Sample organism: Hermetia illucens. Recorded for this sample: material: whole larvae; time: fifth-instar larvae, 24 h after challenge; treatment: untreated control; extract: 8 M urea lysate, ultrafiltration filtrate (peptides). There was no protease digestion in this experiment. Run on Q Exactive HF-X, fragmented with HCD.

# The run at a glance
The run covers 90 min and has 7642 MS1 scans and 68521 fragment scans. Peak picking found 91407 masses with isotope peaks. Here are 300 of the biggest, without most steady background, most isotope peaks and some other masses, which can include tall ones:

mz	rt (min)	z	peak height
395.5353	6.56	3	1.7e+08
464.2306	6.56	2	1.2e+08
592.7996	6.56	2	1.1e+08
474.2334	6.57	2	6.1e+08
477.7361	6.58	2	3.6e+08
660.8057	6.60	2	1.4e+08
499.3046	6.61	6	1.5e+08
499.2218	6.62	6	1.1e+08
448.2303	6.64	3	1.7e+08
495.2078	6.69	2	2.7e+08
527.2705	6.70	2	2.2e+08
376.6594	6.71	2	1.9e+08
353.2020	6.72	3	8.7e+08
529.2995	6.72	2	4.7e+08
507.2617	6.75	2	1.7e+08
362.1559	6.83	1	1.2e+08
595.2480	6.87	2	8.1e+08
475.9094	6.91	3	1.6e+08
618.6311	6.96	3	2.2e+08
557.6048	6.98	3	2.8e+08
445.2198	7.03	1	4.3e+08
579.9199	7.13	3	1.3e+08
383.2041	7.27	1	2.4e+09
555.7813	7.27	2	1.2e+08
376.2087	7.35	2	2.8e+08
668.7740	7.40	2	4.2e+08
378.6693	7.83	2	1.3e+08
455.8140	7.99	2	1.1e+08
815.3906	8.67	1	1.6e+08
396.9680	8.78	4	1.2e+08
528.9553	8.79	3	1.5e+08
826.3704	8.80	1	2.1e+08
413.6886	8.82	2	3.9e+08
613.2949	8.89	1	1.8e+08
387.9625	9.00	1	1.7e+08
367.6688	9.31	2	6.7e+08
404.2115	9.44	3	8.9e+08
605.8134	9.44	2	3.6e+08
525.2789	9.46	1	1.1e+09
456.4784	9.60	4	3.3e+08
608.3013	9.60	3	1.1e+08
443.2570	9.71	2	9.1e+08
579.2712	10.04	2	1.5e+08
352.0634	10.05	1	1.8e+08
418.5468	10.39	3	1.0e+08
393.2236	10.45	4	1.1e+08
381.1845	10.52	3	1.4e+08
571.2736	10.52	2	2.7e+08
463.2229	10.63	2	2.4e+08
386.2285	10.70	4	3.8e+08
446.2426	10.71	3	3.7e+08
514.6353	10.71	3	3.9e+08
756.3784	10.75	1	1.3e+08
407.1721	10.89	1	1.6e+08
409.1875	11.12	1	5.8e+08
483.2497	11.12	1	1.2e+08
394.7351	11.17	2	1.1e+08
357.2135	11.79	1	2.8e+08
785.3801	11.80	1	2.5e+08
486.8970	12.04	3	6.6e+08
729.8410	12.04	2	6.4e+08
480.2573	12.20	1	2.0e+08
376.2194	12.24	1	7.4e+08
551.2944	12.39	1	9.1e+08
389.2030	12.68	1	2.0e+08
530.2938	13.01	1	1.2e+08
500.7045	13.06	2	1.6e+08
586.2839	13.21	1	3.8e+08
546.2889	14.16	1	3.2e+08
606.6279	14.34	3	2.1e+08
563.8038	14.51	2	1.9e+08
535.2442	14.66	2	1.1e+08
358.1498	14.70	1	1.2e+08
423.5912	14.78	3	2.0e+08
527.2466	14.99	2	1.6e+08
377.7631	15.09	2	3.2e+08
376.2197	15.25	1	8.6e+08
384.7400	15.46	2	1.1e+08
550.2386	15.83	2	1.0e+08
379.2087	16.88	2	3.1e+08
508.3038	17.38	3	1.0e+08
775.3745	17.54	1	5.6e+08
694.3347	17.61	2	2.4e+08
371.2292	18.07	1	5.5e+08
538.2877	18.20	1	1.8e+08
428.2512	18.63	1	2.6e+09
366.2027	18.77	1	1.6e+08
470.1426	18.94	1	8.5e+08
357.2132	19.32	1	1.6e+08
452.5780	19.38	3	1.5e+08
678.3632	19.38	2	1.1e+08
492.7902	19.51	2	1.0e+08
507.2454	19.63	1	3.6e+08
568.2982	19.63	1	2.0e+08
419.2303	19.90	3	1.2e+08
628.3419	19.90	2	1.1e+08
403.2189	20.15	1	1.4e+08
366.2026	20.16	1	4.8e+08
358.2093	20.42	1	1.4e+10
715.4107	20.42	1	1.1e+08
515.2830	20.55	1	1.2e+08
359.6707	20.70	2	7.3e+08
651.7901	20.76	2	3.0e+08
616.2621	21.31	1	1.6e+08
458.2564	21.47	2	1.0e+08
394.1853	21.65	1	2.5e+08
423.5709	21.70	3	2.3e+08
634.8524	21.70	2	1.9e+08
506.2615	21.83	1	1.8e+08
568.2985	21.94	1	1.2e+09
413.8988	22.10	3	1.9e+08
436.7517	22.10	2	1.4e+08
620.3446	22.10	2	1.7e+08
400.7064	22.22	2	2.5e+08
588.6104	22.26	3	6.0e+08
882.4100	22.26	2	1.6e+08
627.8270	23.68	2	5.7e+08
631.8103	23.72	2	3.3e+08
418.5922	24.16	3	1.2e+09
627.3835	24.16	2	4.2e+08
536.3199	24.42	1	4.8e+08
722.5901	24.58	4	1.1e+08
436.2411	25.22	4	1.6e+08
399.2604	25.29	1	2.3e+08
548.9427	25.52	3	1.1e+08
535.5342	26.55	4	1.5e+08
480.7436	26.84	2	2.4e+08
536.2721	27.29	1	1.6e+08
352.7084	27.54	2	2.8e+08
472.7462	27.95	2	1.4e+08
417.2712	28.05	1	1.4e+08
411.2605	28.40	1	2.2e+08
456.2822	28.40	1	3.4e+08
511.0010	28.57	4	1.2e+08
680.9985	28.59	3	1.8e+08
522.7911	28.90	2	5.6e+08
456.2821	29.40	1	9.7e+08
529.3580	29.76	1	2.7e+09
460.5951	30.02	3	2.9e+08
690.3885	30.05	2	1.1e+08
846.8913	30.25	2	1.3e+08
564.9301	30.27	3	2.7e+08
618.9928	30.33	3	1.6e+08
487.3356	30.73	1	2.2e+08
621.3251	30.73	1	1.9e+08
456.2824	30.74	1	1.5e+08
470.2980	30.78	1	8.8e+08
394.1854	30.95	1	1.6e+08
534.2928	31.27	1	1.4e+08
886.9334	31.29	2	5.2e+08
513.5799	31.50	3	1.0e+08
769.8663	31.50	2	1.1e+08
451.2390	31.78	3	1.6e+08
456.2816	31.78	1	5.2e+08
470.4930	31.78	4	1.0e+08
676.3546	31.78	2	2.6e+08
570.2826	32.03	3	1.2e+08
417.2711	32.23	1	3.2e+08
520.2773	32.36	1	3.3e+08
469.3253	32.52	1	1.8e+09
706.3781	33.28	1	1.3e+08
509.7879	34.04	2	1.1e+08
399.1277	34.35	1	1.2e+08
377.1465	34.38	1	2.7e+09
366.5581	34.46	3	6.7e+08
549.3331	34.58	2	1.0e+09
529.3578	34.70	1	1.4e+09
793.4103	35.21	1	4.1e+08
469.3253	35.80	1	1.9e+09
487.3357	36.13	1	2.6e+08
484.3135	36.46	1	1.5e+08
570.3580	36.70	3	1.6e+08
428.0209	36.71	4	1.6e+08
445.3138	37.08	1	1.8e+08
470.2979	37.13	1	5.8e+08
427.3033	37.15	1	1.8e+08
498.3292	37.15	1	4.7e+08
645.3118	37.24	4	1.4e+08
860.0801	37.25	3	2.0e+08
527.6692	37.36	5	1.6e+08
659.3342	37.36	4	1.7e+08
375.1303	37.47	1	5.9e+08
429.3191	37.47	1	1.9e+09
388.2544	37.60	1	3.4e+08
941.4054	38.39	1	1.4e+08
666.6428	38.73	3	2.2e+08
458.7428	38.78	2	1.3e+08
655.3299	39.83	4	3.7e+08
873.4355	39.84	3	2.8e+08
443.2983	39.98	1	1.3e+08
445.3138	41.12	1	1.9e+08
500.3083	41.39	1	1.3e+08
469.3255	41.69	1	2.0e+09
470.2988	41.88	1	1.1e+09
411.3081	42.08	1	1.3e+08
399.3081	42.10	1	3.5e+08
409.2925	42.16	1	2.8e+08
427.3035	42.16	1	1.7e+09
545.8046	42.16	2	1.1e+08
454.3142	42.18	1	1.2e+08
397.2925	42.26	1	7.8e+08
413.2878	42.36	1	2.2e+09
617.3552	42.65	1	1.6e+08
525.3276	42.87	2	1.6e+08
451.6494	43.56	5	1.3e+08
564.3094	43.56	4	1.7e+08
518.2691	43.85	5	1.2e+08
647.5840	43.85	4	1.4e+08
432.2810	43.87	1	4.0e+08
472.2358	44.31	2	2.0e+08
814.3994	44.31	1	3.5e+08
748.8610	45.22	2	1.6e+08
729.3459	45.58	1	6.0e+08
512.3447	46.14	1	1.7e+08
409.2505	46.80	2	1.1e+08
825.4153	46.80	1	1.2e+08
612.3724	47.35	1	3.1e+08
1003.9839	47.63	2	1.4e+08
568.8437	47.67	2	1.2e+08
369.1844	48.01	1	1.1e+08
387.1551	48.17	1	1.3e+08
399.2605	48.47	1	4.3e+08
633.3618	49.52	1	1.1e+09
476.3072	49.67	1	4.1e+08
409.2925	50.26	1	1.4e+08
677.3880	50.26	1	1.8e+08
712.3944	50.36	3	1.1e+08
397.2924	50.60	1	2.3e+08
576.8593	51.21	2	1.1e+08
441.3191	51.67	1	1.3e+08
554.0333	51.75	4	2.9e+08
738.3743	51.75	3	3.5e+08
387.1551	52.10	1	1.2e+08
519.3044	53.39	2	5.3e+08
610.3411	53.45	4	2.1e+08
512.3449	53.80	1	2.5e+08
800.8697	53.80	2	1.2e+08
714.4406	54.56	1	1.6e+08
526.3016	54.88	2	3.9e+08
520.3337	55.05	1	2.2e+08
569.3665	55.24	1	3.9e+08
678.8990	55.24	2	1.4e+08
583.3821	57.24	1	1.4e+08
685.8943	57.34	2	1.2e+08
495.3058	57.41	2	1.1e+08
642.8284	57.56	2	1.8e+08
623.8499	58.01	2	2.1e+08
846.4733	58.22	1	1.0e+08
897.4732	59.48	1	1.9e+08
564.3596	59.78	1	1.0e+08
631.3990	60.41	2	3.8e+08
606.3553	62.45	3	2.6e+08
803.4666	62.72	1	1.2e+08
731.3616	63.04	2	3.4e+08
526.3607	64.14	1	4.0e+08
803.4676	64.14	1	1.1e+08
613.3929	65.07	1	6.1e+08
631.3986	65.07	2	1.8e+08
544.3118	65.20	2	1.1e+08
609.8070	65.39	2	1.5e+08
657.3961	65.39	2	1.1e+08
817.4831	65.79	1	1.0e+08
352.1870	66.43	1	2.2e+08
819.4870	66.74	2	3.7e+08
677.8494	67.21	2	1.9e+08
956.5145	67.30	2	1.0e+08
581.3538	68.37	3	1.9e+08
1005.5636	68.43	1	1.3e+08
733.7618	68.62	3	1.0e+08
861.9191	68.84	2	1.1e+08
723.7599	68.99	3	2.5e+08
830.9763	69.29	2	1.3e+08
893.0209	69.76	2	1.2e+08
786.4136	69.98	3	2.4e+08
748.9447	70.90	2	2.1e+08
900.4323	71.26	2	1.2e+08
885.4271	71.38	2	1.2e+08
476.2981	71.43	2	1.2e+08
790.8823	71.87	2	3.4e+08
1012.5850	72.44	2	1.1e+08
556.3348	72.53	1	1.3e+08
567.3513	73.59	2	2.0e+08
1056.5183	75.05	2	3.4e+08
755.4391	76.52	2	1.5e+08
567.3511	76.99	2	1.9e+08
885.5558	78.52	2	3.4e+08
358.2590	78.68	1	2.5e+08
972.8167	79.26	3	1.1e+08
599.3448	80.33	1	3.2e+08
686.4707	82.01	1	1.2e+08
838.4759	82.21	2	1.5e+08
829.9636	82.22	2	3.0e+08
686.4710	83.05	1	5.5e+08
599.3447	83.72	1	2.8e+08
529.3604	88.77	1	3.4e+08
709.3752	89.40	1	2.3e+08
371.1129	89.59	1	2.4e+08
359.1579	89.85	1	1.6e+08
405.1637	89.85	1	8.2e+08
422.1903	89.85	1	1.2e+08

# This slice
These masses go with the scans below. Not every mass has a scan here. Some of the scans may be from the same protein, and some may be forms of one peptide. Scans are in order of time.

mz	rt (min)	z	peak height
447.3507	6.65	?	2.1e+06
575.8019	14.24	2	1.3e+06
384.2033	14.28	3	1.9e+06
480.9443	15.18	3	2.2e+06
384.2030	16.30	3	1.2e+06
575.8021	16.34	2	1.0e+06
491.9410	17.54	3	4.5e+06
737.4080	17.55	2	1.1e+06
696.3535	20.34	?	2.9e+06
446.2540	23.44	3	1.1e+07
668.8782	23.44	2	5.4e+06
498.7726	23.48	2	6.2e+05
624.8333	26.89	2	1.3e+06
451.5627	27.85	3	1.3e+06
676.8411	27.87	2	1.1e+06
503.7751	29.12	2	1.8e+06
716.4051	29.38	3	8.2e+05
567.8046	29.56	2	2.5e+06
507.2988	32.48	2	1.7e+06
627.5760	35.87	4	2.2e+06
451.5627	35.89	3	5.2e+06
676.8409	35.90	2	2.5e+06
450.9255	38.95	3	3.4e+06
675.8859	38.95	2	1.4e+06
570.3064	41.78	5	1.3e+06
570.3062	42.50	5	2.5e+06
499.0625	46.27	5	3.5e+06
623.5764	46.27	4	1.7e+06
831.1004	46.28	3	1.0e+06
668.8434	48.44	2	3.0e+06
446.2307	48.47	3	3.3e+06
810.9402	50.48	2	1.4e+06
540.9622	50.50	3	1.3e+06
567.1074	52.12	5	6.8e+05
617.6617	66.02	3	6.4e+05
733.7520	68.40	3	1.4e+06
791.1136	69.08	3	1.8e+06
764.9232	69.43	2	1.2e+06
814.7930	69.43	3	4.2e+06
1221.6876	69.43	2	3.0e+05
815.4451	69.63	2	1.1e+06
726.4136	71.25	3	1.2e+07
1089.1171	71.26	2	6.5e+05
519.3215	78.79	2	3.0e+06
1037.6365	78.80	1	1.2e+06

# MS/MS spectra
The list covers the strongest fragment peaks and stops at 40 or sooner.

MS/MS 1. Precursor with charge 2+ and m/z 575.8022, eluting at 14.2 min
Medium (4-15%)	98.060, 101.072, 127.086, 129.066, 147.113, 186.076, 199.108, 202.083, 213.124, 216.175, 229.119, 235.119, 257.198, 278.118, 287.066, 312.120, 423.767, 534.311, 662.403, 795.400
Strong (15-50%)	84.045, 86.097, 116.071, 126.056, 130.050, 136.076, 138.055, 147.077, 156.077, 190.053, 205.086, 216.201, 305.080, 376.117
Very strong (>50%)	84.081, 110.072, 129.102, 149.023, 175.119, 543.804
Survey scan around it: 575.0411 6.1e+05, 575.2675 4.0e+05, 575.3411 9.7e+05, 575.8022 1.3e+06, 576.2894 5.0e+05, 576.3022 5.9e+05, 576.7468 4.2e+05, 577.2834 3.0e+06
Sequences that fit:
1) (+42.01)-M(+15.99)DAIKKKMQ [99%]
Labelled peaks:
- imm Q-NH3, 84.045
- imm K-NH3, 84.081
- imm L/I, 86.097
- imm Q, 101.072
- y1-H2O, 129.066
- y1-NH3, 130.050
- y1, 147.077
- b1, 190.053
- y2, 278.118
- b2-H2O, 287.066
- b2, 305.080
- b3-CH4SO, 312.120
- b3, 376.117
- y7++, 423.767
- y4, 534.311
- p-CH4SO++, 543.804
- y5, 662.403

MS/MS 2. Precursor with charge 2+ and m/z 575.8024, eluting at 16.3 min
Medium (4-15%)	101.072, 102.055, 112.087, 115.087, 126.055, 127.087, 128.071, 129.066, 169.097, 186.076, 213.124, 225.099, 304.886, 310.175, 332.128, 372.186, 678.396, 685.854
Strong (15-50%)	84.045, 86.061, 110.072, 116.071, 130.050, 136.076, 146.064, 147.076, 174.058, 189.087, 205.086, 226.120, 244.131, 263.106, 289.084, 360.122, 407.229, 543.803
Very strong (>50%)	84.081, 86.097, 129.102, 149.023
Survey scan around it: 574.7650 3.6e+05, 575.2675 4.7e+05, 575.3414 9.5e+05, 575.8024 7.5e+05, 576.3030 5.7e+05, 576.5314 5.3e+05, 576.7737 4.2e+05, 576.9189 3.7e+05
Sequences that fit:
1) (+42.01)-MDAIKKKM(+15.99)Q [99%]
Labelled peaks:
- imm Q-NH3, 84.045
- imm K-NH3, 84.081
- imm L/I, 86.097
- imm Q, 101.072
- y1-H2O, 129.066
- y1-NH3, 130.050
- a1, 146.064
- y1, 147.076
- b1, 174.058
- b2, 289.084
- a3, 332.128
- b3, 360.122
- p-CH4SO++, 543.803
- y5, 678.396

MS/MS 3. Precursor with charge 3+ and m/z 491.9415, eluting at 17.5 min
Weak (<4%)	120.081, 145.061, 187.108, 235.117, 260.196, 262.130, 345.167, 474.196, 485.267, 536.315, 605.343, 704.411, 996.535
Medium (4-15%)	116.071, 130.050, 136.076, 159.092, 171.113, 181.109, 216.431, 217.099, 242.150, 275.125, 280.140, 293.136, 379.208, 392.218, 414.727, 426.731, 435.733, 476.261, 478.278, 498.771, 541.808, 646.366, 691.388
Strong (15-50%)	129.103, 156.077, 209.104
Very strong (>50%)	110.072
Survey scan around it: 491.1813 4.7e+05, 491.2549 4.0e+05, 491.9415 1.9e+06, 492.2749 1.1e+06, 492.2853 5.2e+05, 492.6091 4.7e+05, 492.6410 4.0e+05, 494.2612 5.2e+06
Sequences that fit:
1) HAAVVPAHSVLVHH [99%]
Labelled peaks:
- imm H, 110.072
- y1, 156.077
- internal AV, 171.113
- a2, 181.109
- internal SV, 187.108
- b2, 209.104
- internal AAV, 242.150
- b3-H2O, 262.130
- y2-H2O, 275.125
- b3, 280.140
- y2, 293.136
- b4, 379.208
- b8++, 392.218
- y7++, 414.727
- b9-H2O++, 426.731
- b9++, 435.733
- b10-H2O++, 476.261
- b5, 478.278
- b10++, 485.267
- y9++, 498.771
- b11++, 541.808
- internal PAHSVL, 605.343
- b7, 646.366
- y6, 691.388
- y9, 996.535

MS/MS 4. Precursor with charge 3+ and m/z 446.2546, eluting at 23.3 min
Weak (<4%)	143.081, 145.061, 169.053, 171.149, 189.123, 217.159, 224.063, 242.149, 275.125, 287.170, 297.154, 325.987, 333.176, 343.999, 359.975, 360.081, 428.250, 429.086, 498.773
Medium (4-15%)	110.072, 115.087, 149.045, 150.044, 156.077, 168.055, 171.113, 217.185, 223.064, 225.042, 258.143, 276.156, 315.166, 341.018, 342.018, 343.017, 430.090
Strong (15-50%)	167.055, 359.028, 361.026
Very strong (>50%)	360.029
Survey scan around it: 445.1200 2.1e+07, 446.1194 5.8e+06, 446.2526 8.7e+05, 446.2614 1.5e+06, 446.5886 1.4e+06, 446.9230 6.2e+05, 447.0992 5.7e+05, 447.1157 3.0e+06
Relative to scan 3, this peptide measures about 137.06 Da lighter. The peaks in common include that scan's y1 and y9++. Shifted by that mass: scan 3's b3 to 143.081 (b2 here), b4 to 242.149 (b3 here).
Sequences that fit:
1) AAVVPAHSVLVHH [90%]
Labelled peaks:
- imm H, 110.072
- a2, 115.087
- b2, 143.081
- y1, 156.077
- b3, 242.149
- y2-H2O, 275.125
- y9++, 498.773

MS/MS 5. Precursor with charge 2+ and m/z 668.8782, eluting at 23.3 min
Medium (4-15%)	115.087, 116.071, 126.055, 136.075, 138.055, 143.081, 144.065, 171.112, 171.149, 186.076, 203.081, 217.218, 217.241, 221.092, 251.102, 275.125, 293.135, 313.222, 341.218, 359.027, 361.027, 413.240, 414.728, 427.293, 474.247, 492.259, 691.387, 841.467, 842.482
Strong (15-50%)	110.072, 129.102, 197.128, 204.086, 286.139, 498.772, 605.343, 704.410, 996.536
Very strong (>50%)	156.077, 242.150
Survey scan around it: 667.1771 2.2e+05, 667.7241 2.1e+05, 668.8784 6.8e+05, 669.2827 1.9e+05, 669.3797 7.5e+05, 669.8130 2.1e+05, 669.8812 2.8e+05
Same neutral mass as scan 4, at another charge and at about the same time. The peaks in common include that scan's b2, b3, y1 and y9++.
Sequences that fit:
1) AAVVPAHSVLVHH [99%]
Labelled peaks:
- imm H, 110.072
- a2, 115.087
- b2, 143.081
- y1, 156.077
- internal AV, 171.112
- internal VP, 197.128
- b3, 242.150
- y2-H2O, 275.125
- y2, 293.135
- a4, 313.222
- b4, 341.218
- y7++, 414.728
- internal PAHSV, 492.259
- y9++, 498.772
- internal PAHSVL, 605.343
- y6, 691.387
- y9, 996.536

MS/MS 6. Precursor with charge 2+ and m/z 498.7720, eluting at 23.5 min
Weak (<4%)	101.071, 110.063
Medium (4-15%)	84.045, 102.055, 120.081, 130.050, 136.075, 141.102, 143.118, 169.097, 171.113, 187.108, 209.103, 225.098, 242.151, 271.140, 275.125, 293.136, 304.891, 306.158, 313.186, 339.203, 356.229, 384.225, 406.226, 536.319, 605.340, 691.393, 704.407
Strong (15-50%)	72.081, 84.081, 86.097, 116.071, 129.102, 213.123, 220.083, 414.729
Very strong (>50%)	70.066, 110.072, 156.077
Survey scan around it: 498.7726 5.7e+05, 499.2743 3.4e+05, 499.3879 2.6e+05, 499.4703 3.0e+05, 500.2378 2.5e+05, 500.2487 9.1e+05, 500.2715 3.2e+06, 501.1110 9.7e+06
Compared with scan 5, the neutral mass is about 340.21 Da lighter. Recurring here: scan 5's y1, y2, y6 and y7++.
Sequences that fit:
1) PAHSVLVHH [99%]
Labelled peaks:
- imm P, 70.066
- imm V, 72.081
- imm L/I, 86.097
- imm H, 110.072
- a2, 141.102
- y1, 156.077
- b2, 169.097
- internal SV, 187.108
- internal AH, 209.103
- internal HS, 225.098
- y2-H2O, 275.125
- y2, 293.136
- b3, 306.158
- y7++, 414.729
- b6, 605.340
- y6, 691.393
- b7, 704.407

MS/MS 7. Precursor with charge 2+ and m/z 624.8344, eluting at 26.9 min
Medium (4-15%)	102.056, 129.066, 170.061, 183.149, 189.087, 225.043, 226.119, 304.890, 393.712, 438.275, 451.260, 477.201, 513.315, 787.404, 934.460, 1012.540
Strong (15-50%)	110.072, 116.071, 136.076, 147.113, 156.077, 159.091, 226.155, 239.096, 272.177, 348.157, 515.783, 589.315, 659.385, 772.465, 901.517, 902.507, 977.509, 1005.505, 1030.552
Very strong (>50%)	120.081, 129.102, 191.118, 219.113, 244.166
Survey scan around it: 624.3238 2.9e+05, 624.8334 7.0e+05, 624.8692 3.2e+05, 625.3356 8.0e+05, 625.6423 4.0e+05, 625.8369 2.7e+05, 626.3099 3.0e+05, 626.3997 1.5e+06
Sequences that fit:
1) AFEELTRSAPK [99%]
Labelled peaks:
- imm E, 102.056
- imm F, 120.081
- y1-H2O, 129.102
- y1, 147.113
- a2, 191.118
- b2, 219.113
- y2-H2O, 226.155
- y2, 244.166
- b3, 348.157
- y8++, 451.260
- b4, 477.201
- y9++, 515.783
- y10++, 589.315
- y6, 659.385
- y7, 772.465
- y8, 901.517
- b8, 934.460
- a9, 977.509
- b9, 1005.505
- y9-H2O, 1012.540
- y9, 1030.552

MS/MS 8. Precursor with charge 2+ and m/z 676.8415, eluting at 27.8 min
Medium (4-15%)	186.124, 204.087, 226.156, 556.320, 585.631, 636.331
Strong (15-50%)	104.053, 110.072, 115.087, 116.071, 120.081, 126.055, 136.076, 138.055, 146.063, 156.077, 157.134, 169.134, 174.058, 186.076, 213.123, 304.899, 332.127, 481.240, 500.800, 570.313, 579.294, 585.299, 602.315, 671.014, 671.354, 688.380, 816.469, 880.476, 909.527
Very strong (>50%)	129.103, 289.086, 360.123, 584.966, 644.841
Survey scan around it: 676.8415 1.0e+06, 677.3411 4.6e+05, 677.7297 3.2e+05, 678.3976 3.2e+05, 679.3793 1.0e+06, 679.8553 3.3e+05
Against scan 2, the neutral mass is about 202.08 Da heavier. Shared peaks include scan 2's b1, b2 and b3. Shifted by that mass: scan 2's y5 to 880.476 (y7 here).
Sequences that fit:
1) (+42.01)-MDAIKKKM(+15.99)QAM [99%]
Labelled peaks:
- imm M, 104.053
- a1, 146.063
- b1, 174.058
- b2, 289.086
- a3, 332.127
- b3, 360.123
- b10++, 602.315
- p-CH4SO++, 644.841
- y6-CH4SO, 688.380
- y7, 880.476

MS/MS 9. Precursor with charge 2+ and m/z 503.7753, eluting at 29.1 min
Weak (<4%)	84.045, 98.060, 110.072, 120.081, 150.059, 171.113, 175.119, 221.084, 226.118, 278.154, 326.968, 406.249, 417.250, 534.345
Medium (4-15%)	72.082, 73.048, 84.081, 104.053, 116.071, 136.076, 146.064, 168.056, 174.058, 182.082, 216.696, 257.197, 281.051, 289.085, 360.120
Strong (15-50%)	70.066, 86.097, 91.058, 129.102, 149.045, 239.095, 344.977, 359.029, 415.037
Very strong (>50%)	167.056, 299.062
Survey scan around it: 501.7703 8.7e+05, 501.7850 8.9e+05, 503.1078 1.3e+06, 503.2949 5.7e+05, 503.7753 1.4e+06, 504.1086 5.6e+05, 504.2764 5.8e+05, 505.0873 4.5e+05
Compared with scan 2, this peptide measures about 144.05 Da lighter. Shared peaks include that scan's b1, b2 and b3. Moved by the same mass: that scan's y5 to 534.345 (y4 here).
Sequences that fit:
1) (+42.01)-MDAIKKKM [99%]
Labelled peaks:
- imm K-NH3, 84.081
- imm L/I, 86.097
- imm M, 104.053
- a1, 146.064
- y1, 150.059
- b1, 174.058
- y2, 278.154
- b2, 289.085
- b3, 360.120
- y3, 406.249
- y7++, 417.250
- y4, 534.345

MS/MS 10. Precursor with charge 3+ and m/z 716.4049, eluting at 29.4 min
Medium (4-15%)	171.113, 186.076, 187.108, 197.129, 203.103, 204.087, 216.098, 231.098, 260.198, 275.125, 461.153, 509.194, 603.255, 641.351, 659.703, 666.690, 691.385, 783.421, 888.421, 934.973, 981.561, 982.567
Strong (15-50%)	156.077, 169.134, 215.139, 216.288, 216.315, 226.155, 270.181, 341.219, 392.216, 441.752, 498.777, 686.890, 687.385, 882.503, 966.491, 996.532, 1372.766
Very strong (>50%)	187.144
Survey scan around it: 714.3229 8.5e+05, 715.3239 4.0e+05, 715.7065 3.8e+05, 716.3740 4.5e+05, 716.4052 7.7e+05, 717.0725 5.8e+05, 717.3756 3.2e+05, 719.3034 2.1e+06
Against scan 3, the neutral mass is about 673.39 Da heavier. Recurring here: scan 3's y1, y6, y9 and y9++. Moved by the same mass: that scan's b2 to 882.503 (b9 here).
Sequences that fit:
1) AVPVVAHHAAVVPAHSVLVHH [90%]
Labelled peaks:
- y1, 156.077
- b2, 171.113
- y2-H2O, 275.125
- b9++, 441.752
- y9++, 498.777
- y19+++, 659.703
- y6, 691.385
- b9, 882.503
- y9, 996.532

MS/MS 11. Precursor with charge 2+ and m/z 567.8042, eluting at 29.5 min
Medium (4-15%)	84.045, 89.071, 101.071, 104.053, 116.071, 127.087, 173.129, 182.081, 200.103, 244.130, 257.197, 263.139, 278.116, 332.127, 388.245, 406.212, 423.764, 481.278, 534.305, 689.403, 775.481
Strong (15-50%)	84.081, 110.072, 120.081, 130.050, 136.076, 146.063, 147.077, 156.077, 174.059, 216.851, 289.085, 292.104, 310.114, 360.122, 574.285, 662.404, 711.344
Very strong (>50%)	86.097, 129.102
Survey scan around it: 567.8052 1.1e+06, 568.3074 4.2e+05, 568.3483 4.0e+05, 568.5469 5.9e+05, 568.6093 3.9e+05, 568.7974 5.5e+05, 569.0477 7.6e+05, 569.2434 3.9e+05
Compared with scan 1, this peptide measures about 16.00 Da lighter. The peaks in common include scan 1's y1, y2, y4, y5 and y7++. Moved by the same mass: scan 1's b1 to 174.059, b2 to 289.085, b3 to 360.122.
Sequences that fit:
1) (+42.01)-MDAIKKKMQ [99%]
Labelled peaks:
- imm Q-NH3, 84.045
- imm K-NH3, 84.081
- imm L/I, 86.097
- imm Q, 101.071
- imm M, 104.053
- y1-NH3, 130.050
- a1, 146.063
- y1, 147.077
- b1, 174.059
- internal KK, 257.197
- y2, 278.116
- b2, 289.085
- a3, 332.127
- b3, 360.122
- y6++, 388.245
- y3, 406.212
- y7++, 423.764
- y8++, 481.278
- y4, 534.305
- y5, 662.404
- y6, 775.481

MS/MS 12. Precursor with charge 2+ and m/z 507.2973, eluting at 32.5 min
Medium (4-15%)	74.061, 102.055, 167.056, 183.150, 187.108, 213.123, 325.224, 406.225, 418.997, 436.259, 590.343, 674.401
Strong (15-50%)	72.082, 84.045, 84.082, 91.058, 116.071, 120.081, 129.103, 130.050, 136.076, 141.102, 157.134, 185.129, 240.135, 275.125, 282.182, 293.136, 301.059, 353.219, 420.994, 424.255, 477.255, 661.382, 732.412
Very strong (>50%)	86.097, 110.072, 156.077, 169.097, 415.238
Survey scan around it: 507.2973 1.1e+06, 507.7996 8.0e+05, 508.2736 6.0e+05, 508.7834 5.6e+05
Sequences that fit:
1) LAPAALAIHH [99%]
Labelled peaks:
- imm L/I, 86.097
- imm H, 110.072
- internal AP-CO, 141.102
- y1, 156.077
- a2, 157.134
- internal AP, 169.097
- b2, 185.129
- internal APA, 240.135
- y2-H2O, 275.125
- b3, 282.182
- y2, 293.136
- a4, 325.224
- b4, 353.219
- y3, 406.225
- y8++, 415.238
- b5, 424.255
- y4, 477.255
- y5, 590.343
- y6, 661.382
- y7, 732.412

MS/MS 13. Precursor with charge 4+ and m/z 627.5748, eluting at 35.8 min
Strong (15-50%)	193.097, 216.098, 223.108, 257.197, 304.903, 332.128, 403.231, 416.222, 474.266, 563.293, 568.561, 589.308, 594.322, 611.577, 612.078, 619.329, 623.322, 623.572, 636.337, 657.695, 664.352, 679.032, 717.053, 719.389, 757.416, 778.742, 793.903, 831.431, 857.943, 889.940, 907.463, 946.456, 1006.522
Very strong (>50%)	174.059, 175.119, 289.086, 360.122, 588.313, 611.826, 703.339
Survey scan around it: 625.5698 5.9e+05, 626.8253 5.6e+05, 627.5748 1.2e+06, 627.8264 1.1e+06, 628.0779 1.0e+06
Compared with scan 2, the neutral mass is about 1356.68 Da heavier. Shared peaks include scan 2's b1, b2 and b3.
Sequences that fit:
1) (+42.01)-MDAIKKKMQGM(+15.99)KIDKDNALDR [60%]
2) (+42.01)-MDAIKKKM(+15.99)QGMKIDKDNALDR [35%]
Labelled peaks under the best match:
- b1, 174.059
- y1, 175.119
- internal KK, 257.197
- b2, 289.086
- a3, 332.128
- b3, 360.122
- y3, 403.231
- y7++, 416.222
- y4, 474.266
- y5, 588.313
- y10++, 594.322
- p-CH4SO++++, 611.577
- p-CH4SO++++ isotope, 611.826
- p-CH4SO++++ 2nd isotope, 612.078
- p-NH3++++, 623.322
- p-NH3++++ isotope, 623.572
- y16+++, 636.337
- y17+++, 679.032
- y6, 703.339
- y20+++, 778.742
- y7, 831.431
- y15++, 889.940
- y8, 946.456

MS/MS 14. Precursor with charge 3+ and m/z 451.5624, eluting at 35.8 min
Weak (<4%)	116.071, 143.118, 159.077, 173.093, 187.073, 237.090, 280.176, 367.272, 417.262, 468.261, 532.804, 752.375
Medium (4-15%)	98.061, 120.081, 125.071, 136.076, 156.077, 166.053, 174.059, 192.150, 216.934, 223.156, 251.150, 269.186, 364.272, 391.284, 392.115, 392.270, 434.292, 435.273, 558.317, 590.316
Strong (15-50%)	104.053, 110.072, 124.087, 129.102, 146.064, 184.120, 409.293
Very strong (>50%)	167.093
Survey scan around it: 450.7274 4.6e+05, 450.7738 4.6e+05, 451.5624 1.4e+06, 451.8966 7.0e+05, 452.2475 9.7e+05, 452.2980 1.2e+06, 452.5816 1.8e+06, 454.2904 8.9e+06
Compared with scan 11, the neutral mass is about 218.07 Da heavier. Recurring here: that scan's b1. Shifted by that mass, divided by the ion's charge: scan 11's y4 to 752.375 (y6 here), y7++ to 532.804 (y9++ here), y8++ to 590.316 (y10++ here).
Sequences that fit:
1) (+42.01)-MDAIKKKMQAM(+15.99) [98%]
Labelled peaks:
- imm M, 104.053
- a1, 146.064
- y1, 166.053
- y2-CH4SO, 173.093
- b1, 174.059
- y2, 237.090
- y9++, 532.804
- y10-CH4SO++, 558.317
- y10++, 590.316
- y6, 752.375

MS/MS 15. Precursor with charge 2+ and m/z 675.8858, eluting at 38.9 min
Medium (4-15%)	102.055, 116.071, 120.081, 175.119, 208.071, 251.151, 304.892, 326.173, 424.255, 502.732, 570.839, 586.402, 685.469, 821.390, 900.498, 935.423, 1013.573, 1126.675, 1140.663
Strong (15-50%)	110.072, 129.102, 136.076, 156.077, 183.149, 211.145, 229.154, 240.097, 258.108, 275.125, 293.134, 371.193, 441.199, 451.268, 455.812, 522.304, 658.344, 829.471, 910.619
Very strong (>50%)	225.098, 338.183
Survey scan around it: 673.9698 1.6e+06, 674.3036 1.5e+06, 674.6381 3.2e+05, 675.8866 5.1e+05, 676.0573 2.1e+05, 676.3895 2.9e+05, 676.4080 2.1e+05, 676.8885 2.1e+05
Compared with scan 12, the neutral mass is about 337.18 Da heavier. Recurring here: that scan's y1 and y2. Moved by the same mass: that scan's b2 to 522.304 (b5 here).
Sequences that fit:
1) SHLLAPAALAIHH [99%]
Labelled peaks:
- imm H, 110.072
- y1, 156.077
- b2, 225.098
- internal HL, 251.151
- y2-H2O, 275.125
- y2, 293.134
- b3, 338.183
- internal PAALA, 424.255
- b4, 451.268
- b5, 522.304
- y8, 829.471
- y9, 900.498
- y11, 1126.675

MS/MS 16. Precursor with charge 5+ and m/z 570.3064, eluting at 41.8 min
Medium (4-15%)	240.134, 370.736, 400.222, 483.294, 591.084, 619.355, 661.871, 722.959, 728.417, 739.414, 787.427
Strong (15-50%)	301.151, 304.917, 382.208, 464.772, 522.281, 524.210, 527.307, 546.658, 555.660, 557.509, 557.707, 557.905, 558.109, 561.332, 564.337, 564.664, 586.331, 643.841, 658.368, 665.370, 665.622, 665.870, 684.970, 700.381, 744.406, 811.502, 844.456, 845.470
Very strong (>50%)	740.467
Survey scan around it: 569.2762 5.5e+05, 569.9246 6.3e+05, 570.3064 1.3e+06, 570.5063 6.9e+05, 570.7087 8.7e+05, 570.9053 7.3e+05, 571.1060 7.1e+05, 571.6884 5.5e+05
Sequences that fit:
1) (+42.01)-MDAIKKKM(+15.99)QGMKIDKDNALDRALR [40%]
2) (+42.01)-MDAIKKKMQGM(+15.99)KIDKDNALDRALR [35%]
3) (+42.01)-M(+15.99)DAIKKKMQGMKIDKDNALDRALR [15%]
Labelled peaks under the best match:
- b5++, 301.151
- y8++, 464.772
- y9++, 522.281
- y10++, 586.331
- y11++, 643.841
- y12++, 700.381

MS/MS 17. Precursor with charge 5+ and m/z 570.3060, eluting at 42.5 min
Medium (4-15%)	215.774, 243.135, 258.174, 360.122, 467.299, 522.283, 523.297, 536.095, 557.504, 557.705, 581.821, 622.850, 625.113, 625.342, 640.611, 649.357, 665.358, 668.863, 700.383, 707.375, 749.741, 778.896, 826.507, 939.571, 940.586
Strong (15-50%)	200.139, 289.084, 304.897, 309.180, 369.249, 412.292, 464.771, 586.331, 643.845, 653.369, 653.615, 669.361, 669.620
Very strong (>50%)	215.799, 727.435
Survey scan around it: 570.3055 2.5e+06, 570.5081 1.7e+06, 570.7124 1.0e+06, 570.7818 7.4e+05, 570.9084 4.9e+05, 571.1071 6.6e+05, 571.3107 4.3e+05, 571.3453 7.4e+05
Sequences that fit:
1) (+42.01)-MDAIKKKM(+15.99)QGMKIDKDNALDRALR [50%]
2) (+42.01)-MDAIKKKMQGM(+15.99)KIDKDNALDRALR [40%]
Labelled peaks under the best match:
- y4++, 258.174
- b2, 289.084
- b3, 360.122
- y8++, 464.771
- y9++, 522.283
- p-CH4SO^5, 557.504
- p-CH4SO^5 isotope, 557.705
- y10++, 586.331
- y11++, 643.845
- y12++, 700.383
- y19+++, 749.741

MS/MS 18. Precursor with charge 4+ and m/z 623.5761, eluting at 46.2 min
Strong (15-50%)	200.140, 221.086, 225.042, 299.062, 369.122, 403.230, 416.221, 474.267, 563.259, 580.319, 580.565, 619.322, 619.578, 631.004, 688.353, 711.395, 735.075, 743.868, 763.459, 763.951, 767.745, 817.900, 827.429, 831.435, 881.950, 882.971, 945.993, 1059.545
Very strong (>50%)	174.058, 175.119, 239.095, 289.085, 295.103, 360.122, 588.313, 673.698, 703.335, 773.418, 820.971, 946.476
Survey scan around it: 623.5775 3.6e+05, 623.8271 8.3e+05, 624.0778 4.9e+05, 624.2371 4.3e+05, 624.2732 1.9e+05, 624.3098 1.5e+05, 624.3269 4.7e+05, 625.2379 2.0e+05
Compared with scan 11, the neutral mass is about 1356.68 Da heavier. Shared peaks include scan 11's b1, b2 and b3.
Sequences that fit:
1) (+42.01)-MDAIKKKMQGMKIDKDNALDR [99%]
Labelled peaks:
- b1, 174.058
- y1, 175.119
- b2, 289.085
- b3, 360.122
- y3, 403.230
- y7++, 416.221
- y4, 474.267
- y5, 588.313
- p-NH3++++, 619.322
- p-NH3++++ isotope, 619.578
- y16+++, 631.004
- y17+++, 673.698
- y12++, 688.353
- y6, 703.335
- y18+++, 711.395
- y19+++, 735.075
- y13-NH3++, 743.868
- b13++, 773.418
- y14++, 817.900
- y7, 831.435
- y15++, 881.950
- y16++, 945.993
- y9, 1059.545

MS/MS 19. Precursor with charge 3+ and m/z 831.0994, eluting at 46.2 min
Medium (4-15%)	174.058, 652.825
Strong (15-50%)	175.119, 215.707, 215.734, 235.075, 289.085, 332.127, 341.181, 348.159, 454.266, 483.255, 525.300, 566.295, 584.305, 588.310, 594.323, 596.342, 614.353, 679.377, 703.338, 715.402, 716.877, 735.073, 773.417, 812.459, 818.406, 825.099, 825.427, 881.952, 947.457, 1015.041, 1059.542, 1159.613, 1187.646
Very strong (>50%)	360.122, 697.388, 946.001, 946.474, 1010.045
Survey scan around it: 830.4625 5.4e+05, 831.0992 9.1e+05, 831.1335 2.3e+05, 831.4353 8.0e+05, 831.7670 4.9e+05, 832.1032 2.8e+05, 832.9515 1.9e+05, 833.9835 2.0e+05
The same neutral mass as scan 18, in a different charge state and at about the same time. The peaks in common include that scan's b13++, y1, y5, y6, y9, y15++, y16++ and y19+++.
Sequences that fit:
1) (+42.01)-MDAIKKKMQGMKIDKDNALDR [99%]
Labelled peaks:
- b1, 174.058
- y1, 175.119
- b2, 289.085
- a3, 332.127
- b3, 360.122
- y5, 588.310
- y10++, 594.323
- b11++, 652.825
- y6, 703.338
- b12++, 716.877
- y19+++, 735.073
- b13++, 773.417
- p-H2O+++, 825.099
- p-NH3+++, 825.427
- y15++, 881.952
- y16++, 946.001
- y17++, 1010.045
- y9, 1059.542
- y20++, 1159.613
- y10, 1187.646

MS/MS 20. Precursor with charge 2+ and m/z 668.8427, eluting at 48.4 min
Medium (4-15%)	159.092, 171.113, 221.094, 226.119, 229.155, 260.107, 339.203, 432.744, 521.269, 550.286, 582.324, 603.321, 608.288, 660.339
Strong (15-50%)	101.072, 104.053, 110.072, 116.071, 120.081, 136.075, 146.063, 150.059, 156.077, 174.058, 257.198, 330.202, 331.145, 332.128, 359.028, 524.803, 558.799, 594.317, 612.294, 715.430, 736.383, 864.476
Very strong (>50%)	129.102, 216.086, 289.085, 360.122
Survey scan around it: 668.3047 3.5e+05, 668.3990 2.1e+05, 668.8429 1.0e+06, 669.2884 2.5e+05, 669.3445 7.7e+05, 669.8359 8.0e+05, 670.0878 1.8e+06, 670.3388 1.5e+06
Compared with scan 14, this peptide measures about 15.99 Da lighter. The peaks in common include that scan's b1. Shifted by that mass, divided by the ion's charge: scan 14's y1 to 150.059, y2 to 221.094, y6 to 736.383, y9++ to 524.803, y10++ to 582.324.
Sequences that fit:
1) (+42.01)-MDAIKKKMQAM [99%]
Labelled peaks:
- imm Q, 101.072
- imm M, 104.053
- a1, 146.063
- y1, 150.059
- b1, 174.058
- y2, 221.094
- internal KK, 257.198
- internal MQ, 260.107
- b2, 289.085
- y3-H2O, 331.145
- a3, 332.128
- b3, 360.122
- y7++, 432.744
- y9++, 524.803
- b9-NH3++, 550.286
- b9++, 558.799
- y10++, 582.324
- b10++, 594.317
- y5, 608.288
- p-NH3++, 660.339
- y6, 736.383
- y7, 864.476

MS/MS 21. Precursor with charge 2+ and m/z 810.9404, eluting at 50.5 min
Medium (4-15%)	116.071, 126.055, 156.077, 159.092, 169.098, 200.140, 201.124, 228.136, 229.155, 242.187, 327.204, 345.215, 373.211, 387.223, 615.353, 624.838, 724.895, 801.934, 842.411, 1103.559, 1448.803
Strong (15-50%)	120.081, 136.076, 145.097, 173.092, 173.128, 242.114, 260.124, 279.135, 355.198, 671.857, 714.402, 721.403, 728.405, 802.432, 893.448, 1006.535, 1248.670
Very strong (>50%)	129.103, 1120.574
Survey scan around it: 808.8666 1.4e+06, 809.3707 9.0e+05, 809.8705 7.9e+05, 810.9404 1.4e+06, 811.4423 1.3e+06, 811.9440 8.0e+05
Sequences that fit:
1) TASLKNLGDRTANLF [99%]
Labelled peaks:
- imm F, 120.081
- a2, 145.097
- b2, 173.092
- internal SL-CO, 173.128
- internal NL-CO, 200.140
- internal SL, 201.124
- internal NL, 228.136
- b3-H2O, 242.114
- internal LK, 242.187
- b3, 260.124
- a4, 345.215
- b4-H2O, 355.198
- b4, 373.211
- b6, 615.353
- y11++, 624.838
- b13++, 671.857
- y6, 721.403
- y13++, 724.895
- b14++, 728.405
- p-H2O++, 801.934
- p-NH3++, 802.432
- y8, 893.448
- y9, 1006.535
- y10-NH3, 1103.559
- y10, 1120.574
- y11, 1248.670
- y13, 1448.803

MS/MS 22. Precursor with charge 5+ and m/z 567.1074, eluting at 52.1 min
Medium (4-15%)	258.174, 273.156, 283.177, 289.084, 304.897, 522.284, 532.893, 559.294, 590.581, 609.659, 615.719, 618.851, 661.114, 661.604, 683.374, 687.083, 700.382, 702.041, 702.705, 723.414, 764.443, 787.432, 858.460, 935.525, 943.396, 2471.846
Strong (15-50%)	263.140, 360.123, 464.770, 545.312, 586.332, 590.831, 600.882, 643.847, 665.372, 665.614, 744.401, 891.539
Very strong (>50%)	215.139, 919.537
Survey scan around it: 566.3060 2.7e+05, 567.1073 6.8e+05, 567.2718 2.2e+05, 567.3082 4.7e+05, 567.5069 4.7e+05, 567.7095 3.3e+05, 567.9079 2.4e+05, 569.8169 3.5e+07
Relative to scan 19, the neutral mass is about 340.22 Da heavier. The peaks in common include scan 19's b2 and b3. Shifted by that mass, divided by the ion's charge: that scan's y10++ to 764.443 (y13++ here).
Sequences that fit:
1) (+42.01)-MDAIKKKMQGMKIDKDNALDRALR [90%]
Labelled peaks:
- y4++, 258.174
- b2, 289.084
- b3, 360.123
- y8++, 464.770
- y9++, 522.284
- y10++, 586.332
- y11++, 643.847
- y12++, 700.382
- y19+++, 744.401
- y13++, 764.443
- y15++, 858.460

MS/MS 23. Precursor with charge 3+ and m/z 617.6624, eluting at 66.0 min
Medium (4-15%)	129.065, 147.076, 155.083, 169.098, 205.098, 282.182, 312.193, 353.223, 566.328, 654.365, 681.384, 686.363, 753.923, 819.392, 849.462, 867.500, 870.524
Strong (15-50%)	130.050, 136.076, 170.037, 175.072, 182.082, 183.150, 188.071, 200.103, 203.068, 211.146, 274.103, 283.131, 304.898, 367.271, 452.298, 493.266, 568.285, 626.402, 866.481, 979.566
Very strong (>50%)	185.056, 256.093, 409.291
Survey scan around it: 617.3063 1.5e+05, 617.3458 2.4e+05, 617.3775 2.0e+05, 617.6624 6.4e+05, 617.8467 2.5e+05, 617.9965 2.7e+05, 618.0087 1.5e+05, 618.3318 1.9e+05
Sequences that fit:
1) DSAAGAATNLLGKLHLGNQ [90%]
Labelled peaks:
- y1-H2O, 129.065
- y1-NH3, 130.050
- y1, 147.076
- a2, 175.072
- b2-H2O, 185.056
- internal AAG, 200.103
- b2, 203.068
- b3-H2O, 256.093
- b3, 274.103
- y5, 568.285
- y13-NH3++, 681.384
- y15++, 753.923
- y8-NH3, 849.462
- y8, 866.481
- y9, 979.566

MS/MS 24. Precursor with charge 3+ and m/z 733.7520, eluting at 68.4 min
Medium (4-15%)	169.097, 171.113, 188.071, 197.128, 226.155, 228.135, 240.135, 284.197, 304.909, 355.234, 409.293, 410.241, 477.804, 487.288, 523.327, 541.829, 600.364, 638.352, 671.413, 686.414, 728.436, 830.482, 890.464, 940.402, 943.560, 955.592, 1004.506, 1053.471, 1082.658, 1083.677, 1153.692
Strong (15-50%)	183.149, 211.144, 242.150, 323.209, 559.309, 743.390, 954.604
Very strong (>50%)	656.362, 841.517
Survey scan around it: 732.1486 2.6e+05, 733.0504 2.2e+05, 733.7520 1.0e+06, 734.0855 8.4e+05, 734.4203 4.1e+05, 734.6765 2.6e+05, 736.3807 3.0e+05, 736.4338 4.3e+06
Sequences that fit:
1) IGLAKSTGLIQLNFSPPKSLD [99%]
Labelled peaks:
- b2, 171.113
- internal PK, 226.155
- internal LN, 228.135
- internal IQ, 242.150
- b3, 284.197
- internal PPK, 323.209
- b4, 355.234
- internal SPPK, 410.241
- b10++, 477.804
- internal PPKSL, 523.327
- b11++, 541.829
- y5, 559.309
- y6-H2O, 638.352
- y6, 656.362
- b7, 671.413
- b8, 728.436
- y7, 743.390
- b9, 841.517
- y8, 890.464
- b10, 954.604
- y9, 1004.506
- b11, 1082.658

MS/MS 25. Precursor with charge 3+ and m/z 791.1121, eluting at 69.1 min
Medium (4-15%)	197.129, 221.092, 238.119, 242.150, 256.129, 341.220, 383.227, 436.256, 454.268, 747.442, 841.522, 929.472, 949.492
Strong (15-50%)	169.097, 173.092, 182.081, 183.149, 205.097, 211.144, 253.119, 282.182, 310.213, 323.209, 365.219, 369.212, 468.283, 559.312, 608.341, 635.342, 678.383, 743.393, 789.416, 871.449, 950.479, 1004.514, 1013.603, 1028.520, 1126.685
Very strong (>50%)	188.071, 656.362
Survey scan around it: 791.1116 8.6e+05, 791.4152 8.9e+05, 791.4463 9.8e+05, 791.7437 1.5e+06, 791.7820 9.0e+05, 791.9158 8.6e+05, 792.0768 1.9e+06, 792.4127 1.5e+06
Against scan 24, this peptide measures about 172.08 Da heavier. The peaks in common include scan 24's y5, y6, y7 and y9. Shifted by that mass: scan 24's b9 to 1013.603 (b11 here), b10 to 1126.685 (b12 here).
Sequences that fit:
1) TAIGLAKSTGLIQLNFSPPKSLD [90%]
Labelled peaks:
- b2, 173.092
- internal AIG, 242.150
- internal PPK, 323.209
- y5, 559.312
- y6, 656.362
- y7, 743.393
- y9, 1004.514
- b11, 1013.603
- b12, 1126.685

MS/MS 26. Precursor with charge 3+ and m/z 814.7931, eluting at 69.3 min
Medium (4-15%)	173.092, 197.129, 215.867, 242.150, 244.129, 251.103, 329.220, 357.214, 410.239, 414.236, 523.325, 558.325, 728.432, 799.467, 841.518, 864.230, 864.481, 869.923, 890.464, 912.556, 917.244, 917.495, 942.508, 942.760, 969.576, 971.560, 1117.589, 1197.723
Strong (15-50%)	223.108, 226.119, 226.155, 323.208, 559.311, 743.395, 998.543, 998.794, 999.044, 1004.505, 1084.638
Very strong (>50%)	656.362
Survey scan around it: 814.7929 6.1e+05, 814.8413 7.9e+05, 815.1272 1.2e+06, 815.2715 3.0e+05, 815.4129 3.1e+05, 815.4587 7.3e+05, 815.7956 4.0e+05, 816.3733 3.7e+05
Relative to scan 25, this peptide measures about 71.04 Da heavier. Recurring here: scan 25's y5, y6, y7 and y9. Moved by the same mass: that scan's b2 to 244.129 (b3 here), b11 to 1084.638 (b12 here), b12 to 1197.723 (b13 here).
Sequences that fit:
1) ATAIGLAKSTGLIQLNFSPPKSLD [99%]
Labelled peaks:
- b2, 173.092
- b3-H2O, 226.119
- internal PK, 226.155
- internal IQ, 242.150
- b3, 244.129
- internal PPK, 323.208
- a4, 329.220
- b4, 357.214
- internal SPPK, 410.239
- b5, 414.236
- internal PPKSL, 523.325
- y5, 559.311
- y6, 656.362
- y7, 743.395
- y8, 890.464
- b11, 971.560
- y9, 1004.505
- b12, 1084.638
- y10, 1117.589
- b13, 1197.723

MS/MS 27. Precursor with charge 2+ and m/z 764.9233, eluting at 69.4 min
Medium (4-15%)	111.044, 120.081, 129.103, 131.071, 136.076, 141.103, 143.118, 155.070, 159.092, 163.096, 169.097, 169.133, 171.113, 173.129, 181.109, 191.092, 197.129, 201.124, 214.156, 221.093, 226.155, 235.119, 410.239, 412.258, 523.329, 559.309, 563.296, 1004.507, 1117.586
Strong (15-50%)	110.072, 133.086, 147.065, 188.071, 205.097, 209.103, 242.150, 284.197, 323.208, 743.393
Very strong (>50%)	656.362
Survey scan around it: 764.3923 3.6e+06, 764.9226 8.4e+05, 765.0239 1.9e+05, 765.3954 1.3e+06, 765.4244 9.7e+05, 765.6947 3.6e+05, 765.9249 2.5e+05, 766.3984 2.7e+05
Relative to scan 24, the neutral mass is about 670.40 Da lighter. The peaks in common include scan 24's y5, y6, y7 and y9. Moved by the same mass: scan 24's b9 to 171.113 (b2 here), b10 to 284.197 (b3 here), b11 to 412.258 (b4 here).
Sequences that fit:
1) GLIQLNFSPPKSLD [99%]
Labelled peaks:
- imm F, 120.081
- a2, 143.118
- b2, 171.113
- b3, 284.197
- internal PPK, 323.208
- internal SPPK, 410.239
- b4, 412.258
- y5, 559.309
- y6, 656.362
- y7, 743.393
- y9, 1004.507
- y10, 1117.586

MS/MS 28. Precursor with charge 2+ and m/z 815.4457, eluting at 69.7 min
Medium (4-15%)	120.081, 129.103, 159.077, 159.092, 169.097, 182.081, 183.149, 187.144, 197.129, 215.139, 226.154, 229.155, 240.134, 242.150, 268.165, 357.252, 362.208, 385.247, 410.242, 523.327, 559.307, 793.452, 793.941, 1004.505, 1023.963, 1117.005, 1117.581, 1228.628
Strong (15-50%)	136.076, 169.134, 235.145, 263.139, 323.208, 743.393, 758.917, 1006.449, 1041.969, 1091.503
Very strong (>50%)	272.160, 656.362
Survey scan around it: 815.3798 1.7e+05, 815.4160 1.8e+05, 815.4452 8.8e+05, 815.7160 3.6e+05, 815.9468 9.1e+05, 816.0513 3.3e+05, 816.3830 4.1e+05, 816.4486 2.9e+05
Compared with scan 27, this peptide measures about 101.04 Da heavier. Recurring here: scan 27's y5, y6, y7, y9 and y10. Shifted by that mass: scan 27's b2 to 272.160 (b3 here), b3 to 385.247 (b4 here).
Sequences that fit:
1) TGLIQLNFSPPKSLD [99%]
Labelled peaks:
- imm F, 120.081
- b2, 159.077
- b3, 272.160
- internal PPK, 323.208
- a4, 357.252
- b4, 385.247
- internal SPPK, 410.242
- internal PPKSL, 523.327
- y5, 559.307
- y6, 656.362
- y7, 743.393
- y9, 1004.505
- y10, 1117.581
- y11-NH3, 1228.628

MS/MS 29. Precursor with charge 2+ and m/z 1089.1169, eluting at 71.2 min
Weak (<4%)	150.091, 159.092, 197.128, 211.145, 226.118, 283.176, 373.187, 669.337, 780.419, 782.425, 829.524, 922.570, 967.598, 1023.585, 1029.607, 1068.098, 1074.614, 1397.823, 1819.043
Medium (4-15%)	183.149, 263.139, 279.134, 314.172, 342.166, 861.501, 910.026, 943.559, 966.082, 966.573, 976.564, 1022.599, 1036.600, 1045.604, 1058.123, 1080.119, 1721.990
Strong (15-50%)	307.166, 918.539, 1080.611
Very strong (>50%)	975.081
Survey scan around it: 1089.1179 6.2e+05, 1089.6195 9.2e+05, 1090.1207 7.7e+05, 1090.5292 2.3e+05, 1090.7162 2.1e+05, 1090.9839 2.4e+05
Sequences that fit:
1) (+42.01)-ADLPPPVRVSPLIKFGRWS [90%]
Labelled peaks:
- imm W, 159.092
- internal LP-CO, 183.149
- internal PV, 197.128
- internal LP, 211.145
- a3, 314.172
- b3, 342.166
- y6, 780.419
- y15-NH3++, 861.501
- y16-NH3++, 910.026
- y16++, 918.539
- b17++, 943.559
- y17-H2O++, 966.082
- y17-NH3++, 966.573
- y17++, 975.081
- y18-H2O++, 1023.585
- b18++, 1036.600
- p-H2O++, 1080.119
- p-NH3++, 1080.611
- b13, 1397.823
- y15-NH3, 1721.990
- y16-NH3, 1819.043

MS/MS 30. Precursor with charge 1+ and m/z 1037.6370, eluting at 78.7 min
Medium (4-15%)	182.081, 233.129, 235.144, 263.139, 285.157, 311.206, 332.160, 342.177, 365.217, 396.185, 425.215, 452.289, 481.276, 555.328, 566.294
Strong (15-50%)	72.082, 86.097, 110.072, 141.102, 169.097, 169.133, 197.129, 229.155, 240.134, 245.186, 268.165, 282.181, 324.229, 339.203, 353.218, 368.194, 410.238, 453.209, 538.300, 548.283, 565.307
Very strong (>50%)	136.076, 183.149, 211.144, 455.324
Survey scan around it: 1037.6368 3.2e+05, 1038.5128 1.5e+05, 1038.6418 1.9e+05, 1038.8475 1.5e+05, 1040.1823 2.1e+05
Sequences that fit:
1) GLNGLGAPLLL [85%]
Labelled peaks:
- imm L/I, 86.097
- y2, 245.186
- internal APL, 282.181
- b3, 285.157
- internal PLL, 324.229
- internal LGAP, 339.203
- b4, 342.177
- y4, 455.324
- b7-H2O, 565.307
- b7-NH3, 566.294

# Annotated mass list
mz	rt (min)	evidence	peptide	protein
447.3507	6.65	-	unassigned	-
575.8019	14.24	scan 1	(+42.01)-M(+15.99)DAIKKKMQ	Tropomyosin (A0A7R8V591)
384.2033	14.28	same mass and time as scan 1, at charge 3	(+42.01)-M(+15.99)DAIKKKMQ	Tropomyosin (A0A7R8V591)
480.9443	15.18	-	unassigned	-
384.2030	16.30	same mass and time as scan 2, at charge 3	(+42.01)-MDAIKKKM(+15.99)Q	Tropomyosin (A0A7R8V591)
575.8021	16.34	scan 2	(+42.01)-MDAIKKKM(+15.99)Q	Tropomyosin (A0A7R8V591)
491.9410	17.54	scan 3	HAAVVPAHSVLVHH	Uncharacterized protein (A0A7R8URD4)
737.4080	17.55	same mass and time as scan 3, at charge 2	HAAVVPAHSVLVHH	Uncharacterized protein (A0A7R8URD4)
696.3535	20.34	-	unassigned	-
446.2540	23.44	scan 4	AAVVPAHSVLVHH	Uncharacterized protein (A0A7R8URD4)
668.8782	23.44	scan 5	AAVVPAHSVLVHH	Uncharacterized protein (A0A7R8URD4)
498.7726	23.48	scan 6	PAHSVLVHH	Uncharacterized protein (A0A7R8URD4)
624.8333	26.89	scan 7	AFEELTRSAPK	ATP synthase F(0) complex subunit e, mitochondrial (A0A7R8UXZ4)
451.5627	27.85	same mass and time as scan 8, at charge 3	(+42.01)-MDAIKKKM(+15.99)QAM	a variant or close relative of Tropomyosin (A0A7R8V591)
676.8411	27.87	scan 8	(+42.01)-MDAIKKKM(+15.99)QAM	a variant or close relative of Tropomyosin (A0A7R8V591)
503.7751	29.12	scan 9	(+42.01)-MDAIKKKM	Tropomyosin (A0A7R8V591)
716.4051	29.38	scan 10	AVPVVAHHAAVVPAHSVLVHH	Uncharacterized protein (A0A7R8URD4)
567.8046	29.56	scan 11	(+42.01)-MDAIKKKMQ	Tropomyosin (A0A7R8V591)
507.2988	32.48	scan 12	LAPAALAIHH	Cuticle protein (A0A7R8YW69)
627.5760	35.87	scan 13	(+42.01)-MDAIKKKMQGM(+15.99)KIDKDNALDR (site uncertain)	Tropomyosin (A0A7R8V591)
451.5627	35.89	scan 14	(+42.01)-MDAIKKKMQAM(+15.99)	a variant or close relative of Tropomyosin (A0A7R8V591)
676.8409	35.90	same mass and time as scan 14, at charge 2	(+42.01)-MDAIKKKMQAM(+15.99)	a variant or close relative of Tropomyosin (A0A7R8V591)
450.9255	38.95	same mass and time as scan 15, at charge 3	SHLLAPAALAIHH	Cuticle protein (A0A7R8YW69)
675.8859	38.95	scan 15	SHLLAPAALAIHH	Cuticle protein (A0A7R8YW69)
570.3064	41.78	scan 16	(+42.01)-MDAIKKKM(+15.99)QGMKIDKDNALDRALR (site uncertain)	Tropomyosin (A0A7R8V591)
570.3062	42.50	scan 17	(+42.01)-MDAIKKKM(+15.99)QGMKIDKDNALDRALR (site uncertain)	Tropomyosin (A0A7R8V591)
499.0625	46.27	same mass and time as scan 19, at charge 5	(+42.01)-MDAIKKKMQGMKIDKDNALDR	Tropomyosin (A0A7R8V591)
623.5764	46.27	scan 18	(+42.01)-MDAIKKKMQGMKIDKDNALDR	Tropomyosin (A0A7R8V591)
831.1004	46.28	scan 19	(+42.01)-MDAIKKKMQGMKIDKDNALDR	Tropomyosin (A0A7R8V591)
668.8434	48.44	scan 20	(+42.01)-MDAIKKKMQAM	a variant or close relative of Tropomyosin (A0A7R8V591)
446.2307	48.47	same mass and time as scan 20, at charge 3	(+42.01)-MDAIKKKMQAM	a variant or close relative of Tropomyosin (A0A7R8V591)
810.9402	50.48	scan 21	TASLKNLGDRTANLF	Uncharacterized protein (A0A7R8UXI7)
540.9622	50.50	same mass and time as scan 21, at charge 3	TASLKNLGDRTANLF	Uncharacterized protein (A0A7R8UXI7)
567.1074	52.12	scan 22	(+42.01)-MDAIKKKMQGMKIDKDNALDRALR	Tropomyosin (A0A7R8V591)
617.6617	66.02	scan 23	DSAAGAATNLLGKLHLGNQ	Uncharacterized protein (A0A7R8UXI7)
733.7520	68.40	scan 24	IGLAKSTGLIQLNFSPPKSLD	Deltamethrin resistance protein prag01 domain-containing protein (A0A7R8UHU4)
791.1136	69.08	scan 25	TAIGLAKSTGLIQLNFSPPKSLD	Deltamethrin resistance protein prag01 domain-containing protein (A0A7R8UHU4)
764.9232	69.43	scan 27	GLIQLNFSPPKSLD	Deltamethrin resistance protein prag01 domain-containing protein (A0A7R8UHU4)
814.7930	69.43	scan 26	ATAIGLAKSTGLIQLNFSPPKSLD	Deltamethrin resistance protein prag01 domain-containing protein (A0A7R8UHU4)
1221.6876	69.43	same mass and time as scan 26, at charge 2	ATAIGLAKSTGLIQLNFSPPKSLD	Deltamethrin resistance protein prag01 domain-containing protein (A0A7R8UHU4)
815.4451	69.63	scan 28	TGLIQLNFSPPKSLD	Deltamethrin resistance protein prag01 domain-containing protein (A0A7R8UHU4)
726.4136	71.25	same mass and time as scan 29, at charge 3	(+42.01)-ADLPPPVRVSPLIKFGRWS	ATP synthase F(0) complex subunit e, mitochondrial (A0A7R8UXZ4)
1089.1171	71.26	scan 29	(+42.01)-ADLPPPVRVSPLIKFGRWS	ATP synthase F(0) complex subunit e, mitochondrial (A0A7R8UXZ4)
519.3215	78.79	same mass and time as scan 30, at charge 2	GLNGLGAPLLL	-
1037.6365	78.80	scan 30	GLNGLGAPLLL	-

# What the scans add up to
- Scans 1, 2, 8, 9, 11, 13, 14, 16, 17, 18, 19, 20 and 22: 5 peptides of Tropomyosin (HERILL_LOCUS14678, A0A7R8V591) or of its close relatives.
- Scans 3, 4, 5, 6 and 10: 4 peptides of Uncharacterized protein (HERILL_LOCUS7551, A0A7R8URD4). These scans cover residues 79-99 of its 99 residues.
- Scans 7 and 29: 2 peptides of ATP synthase F(0) complex subunit e, mitochondrial (HERILL_LOCUS11240, A0A7R8UXZ4). These scans cover residues 2-20 and 72-82 of its 82 residues.
- Scans 12 and 15: 2 peptides of Cuticle protein (HERILL_LOCUS9278, A0A7R8YW69). These scans cover residues 264-276 of its 276 residues.
- Scans 21 and 23: 2 peptides of Uncharacterized protein (HERILL_LOCUS11531, A0A7R8UXI7). These scans cover residues 6-20 and 212-230 of its 230 residues.
- Scans 24, 25, 26, 27 and 28: 5 peptides of Deltamethrin resistance protein prag01 domain-containing protein (HERILL_LOCUS4095, A0A7R8UHU4). These scans cover residues 66-89 of its 89 residues.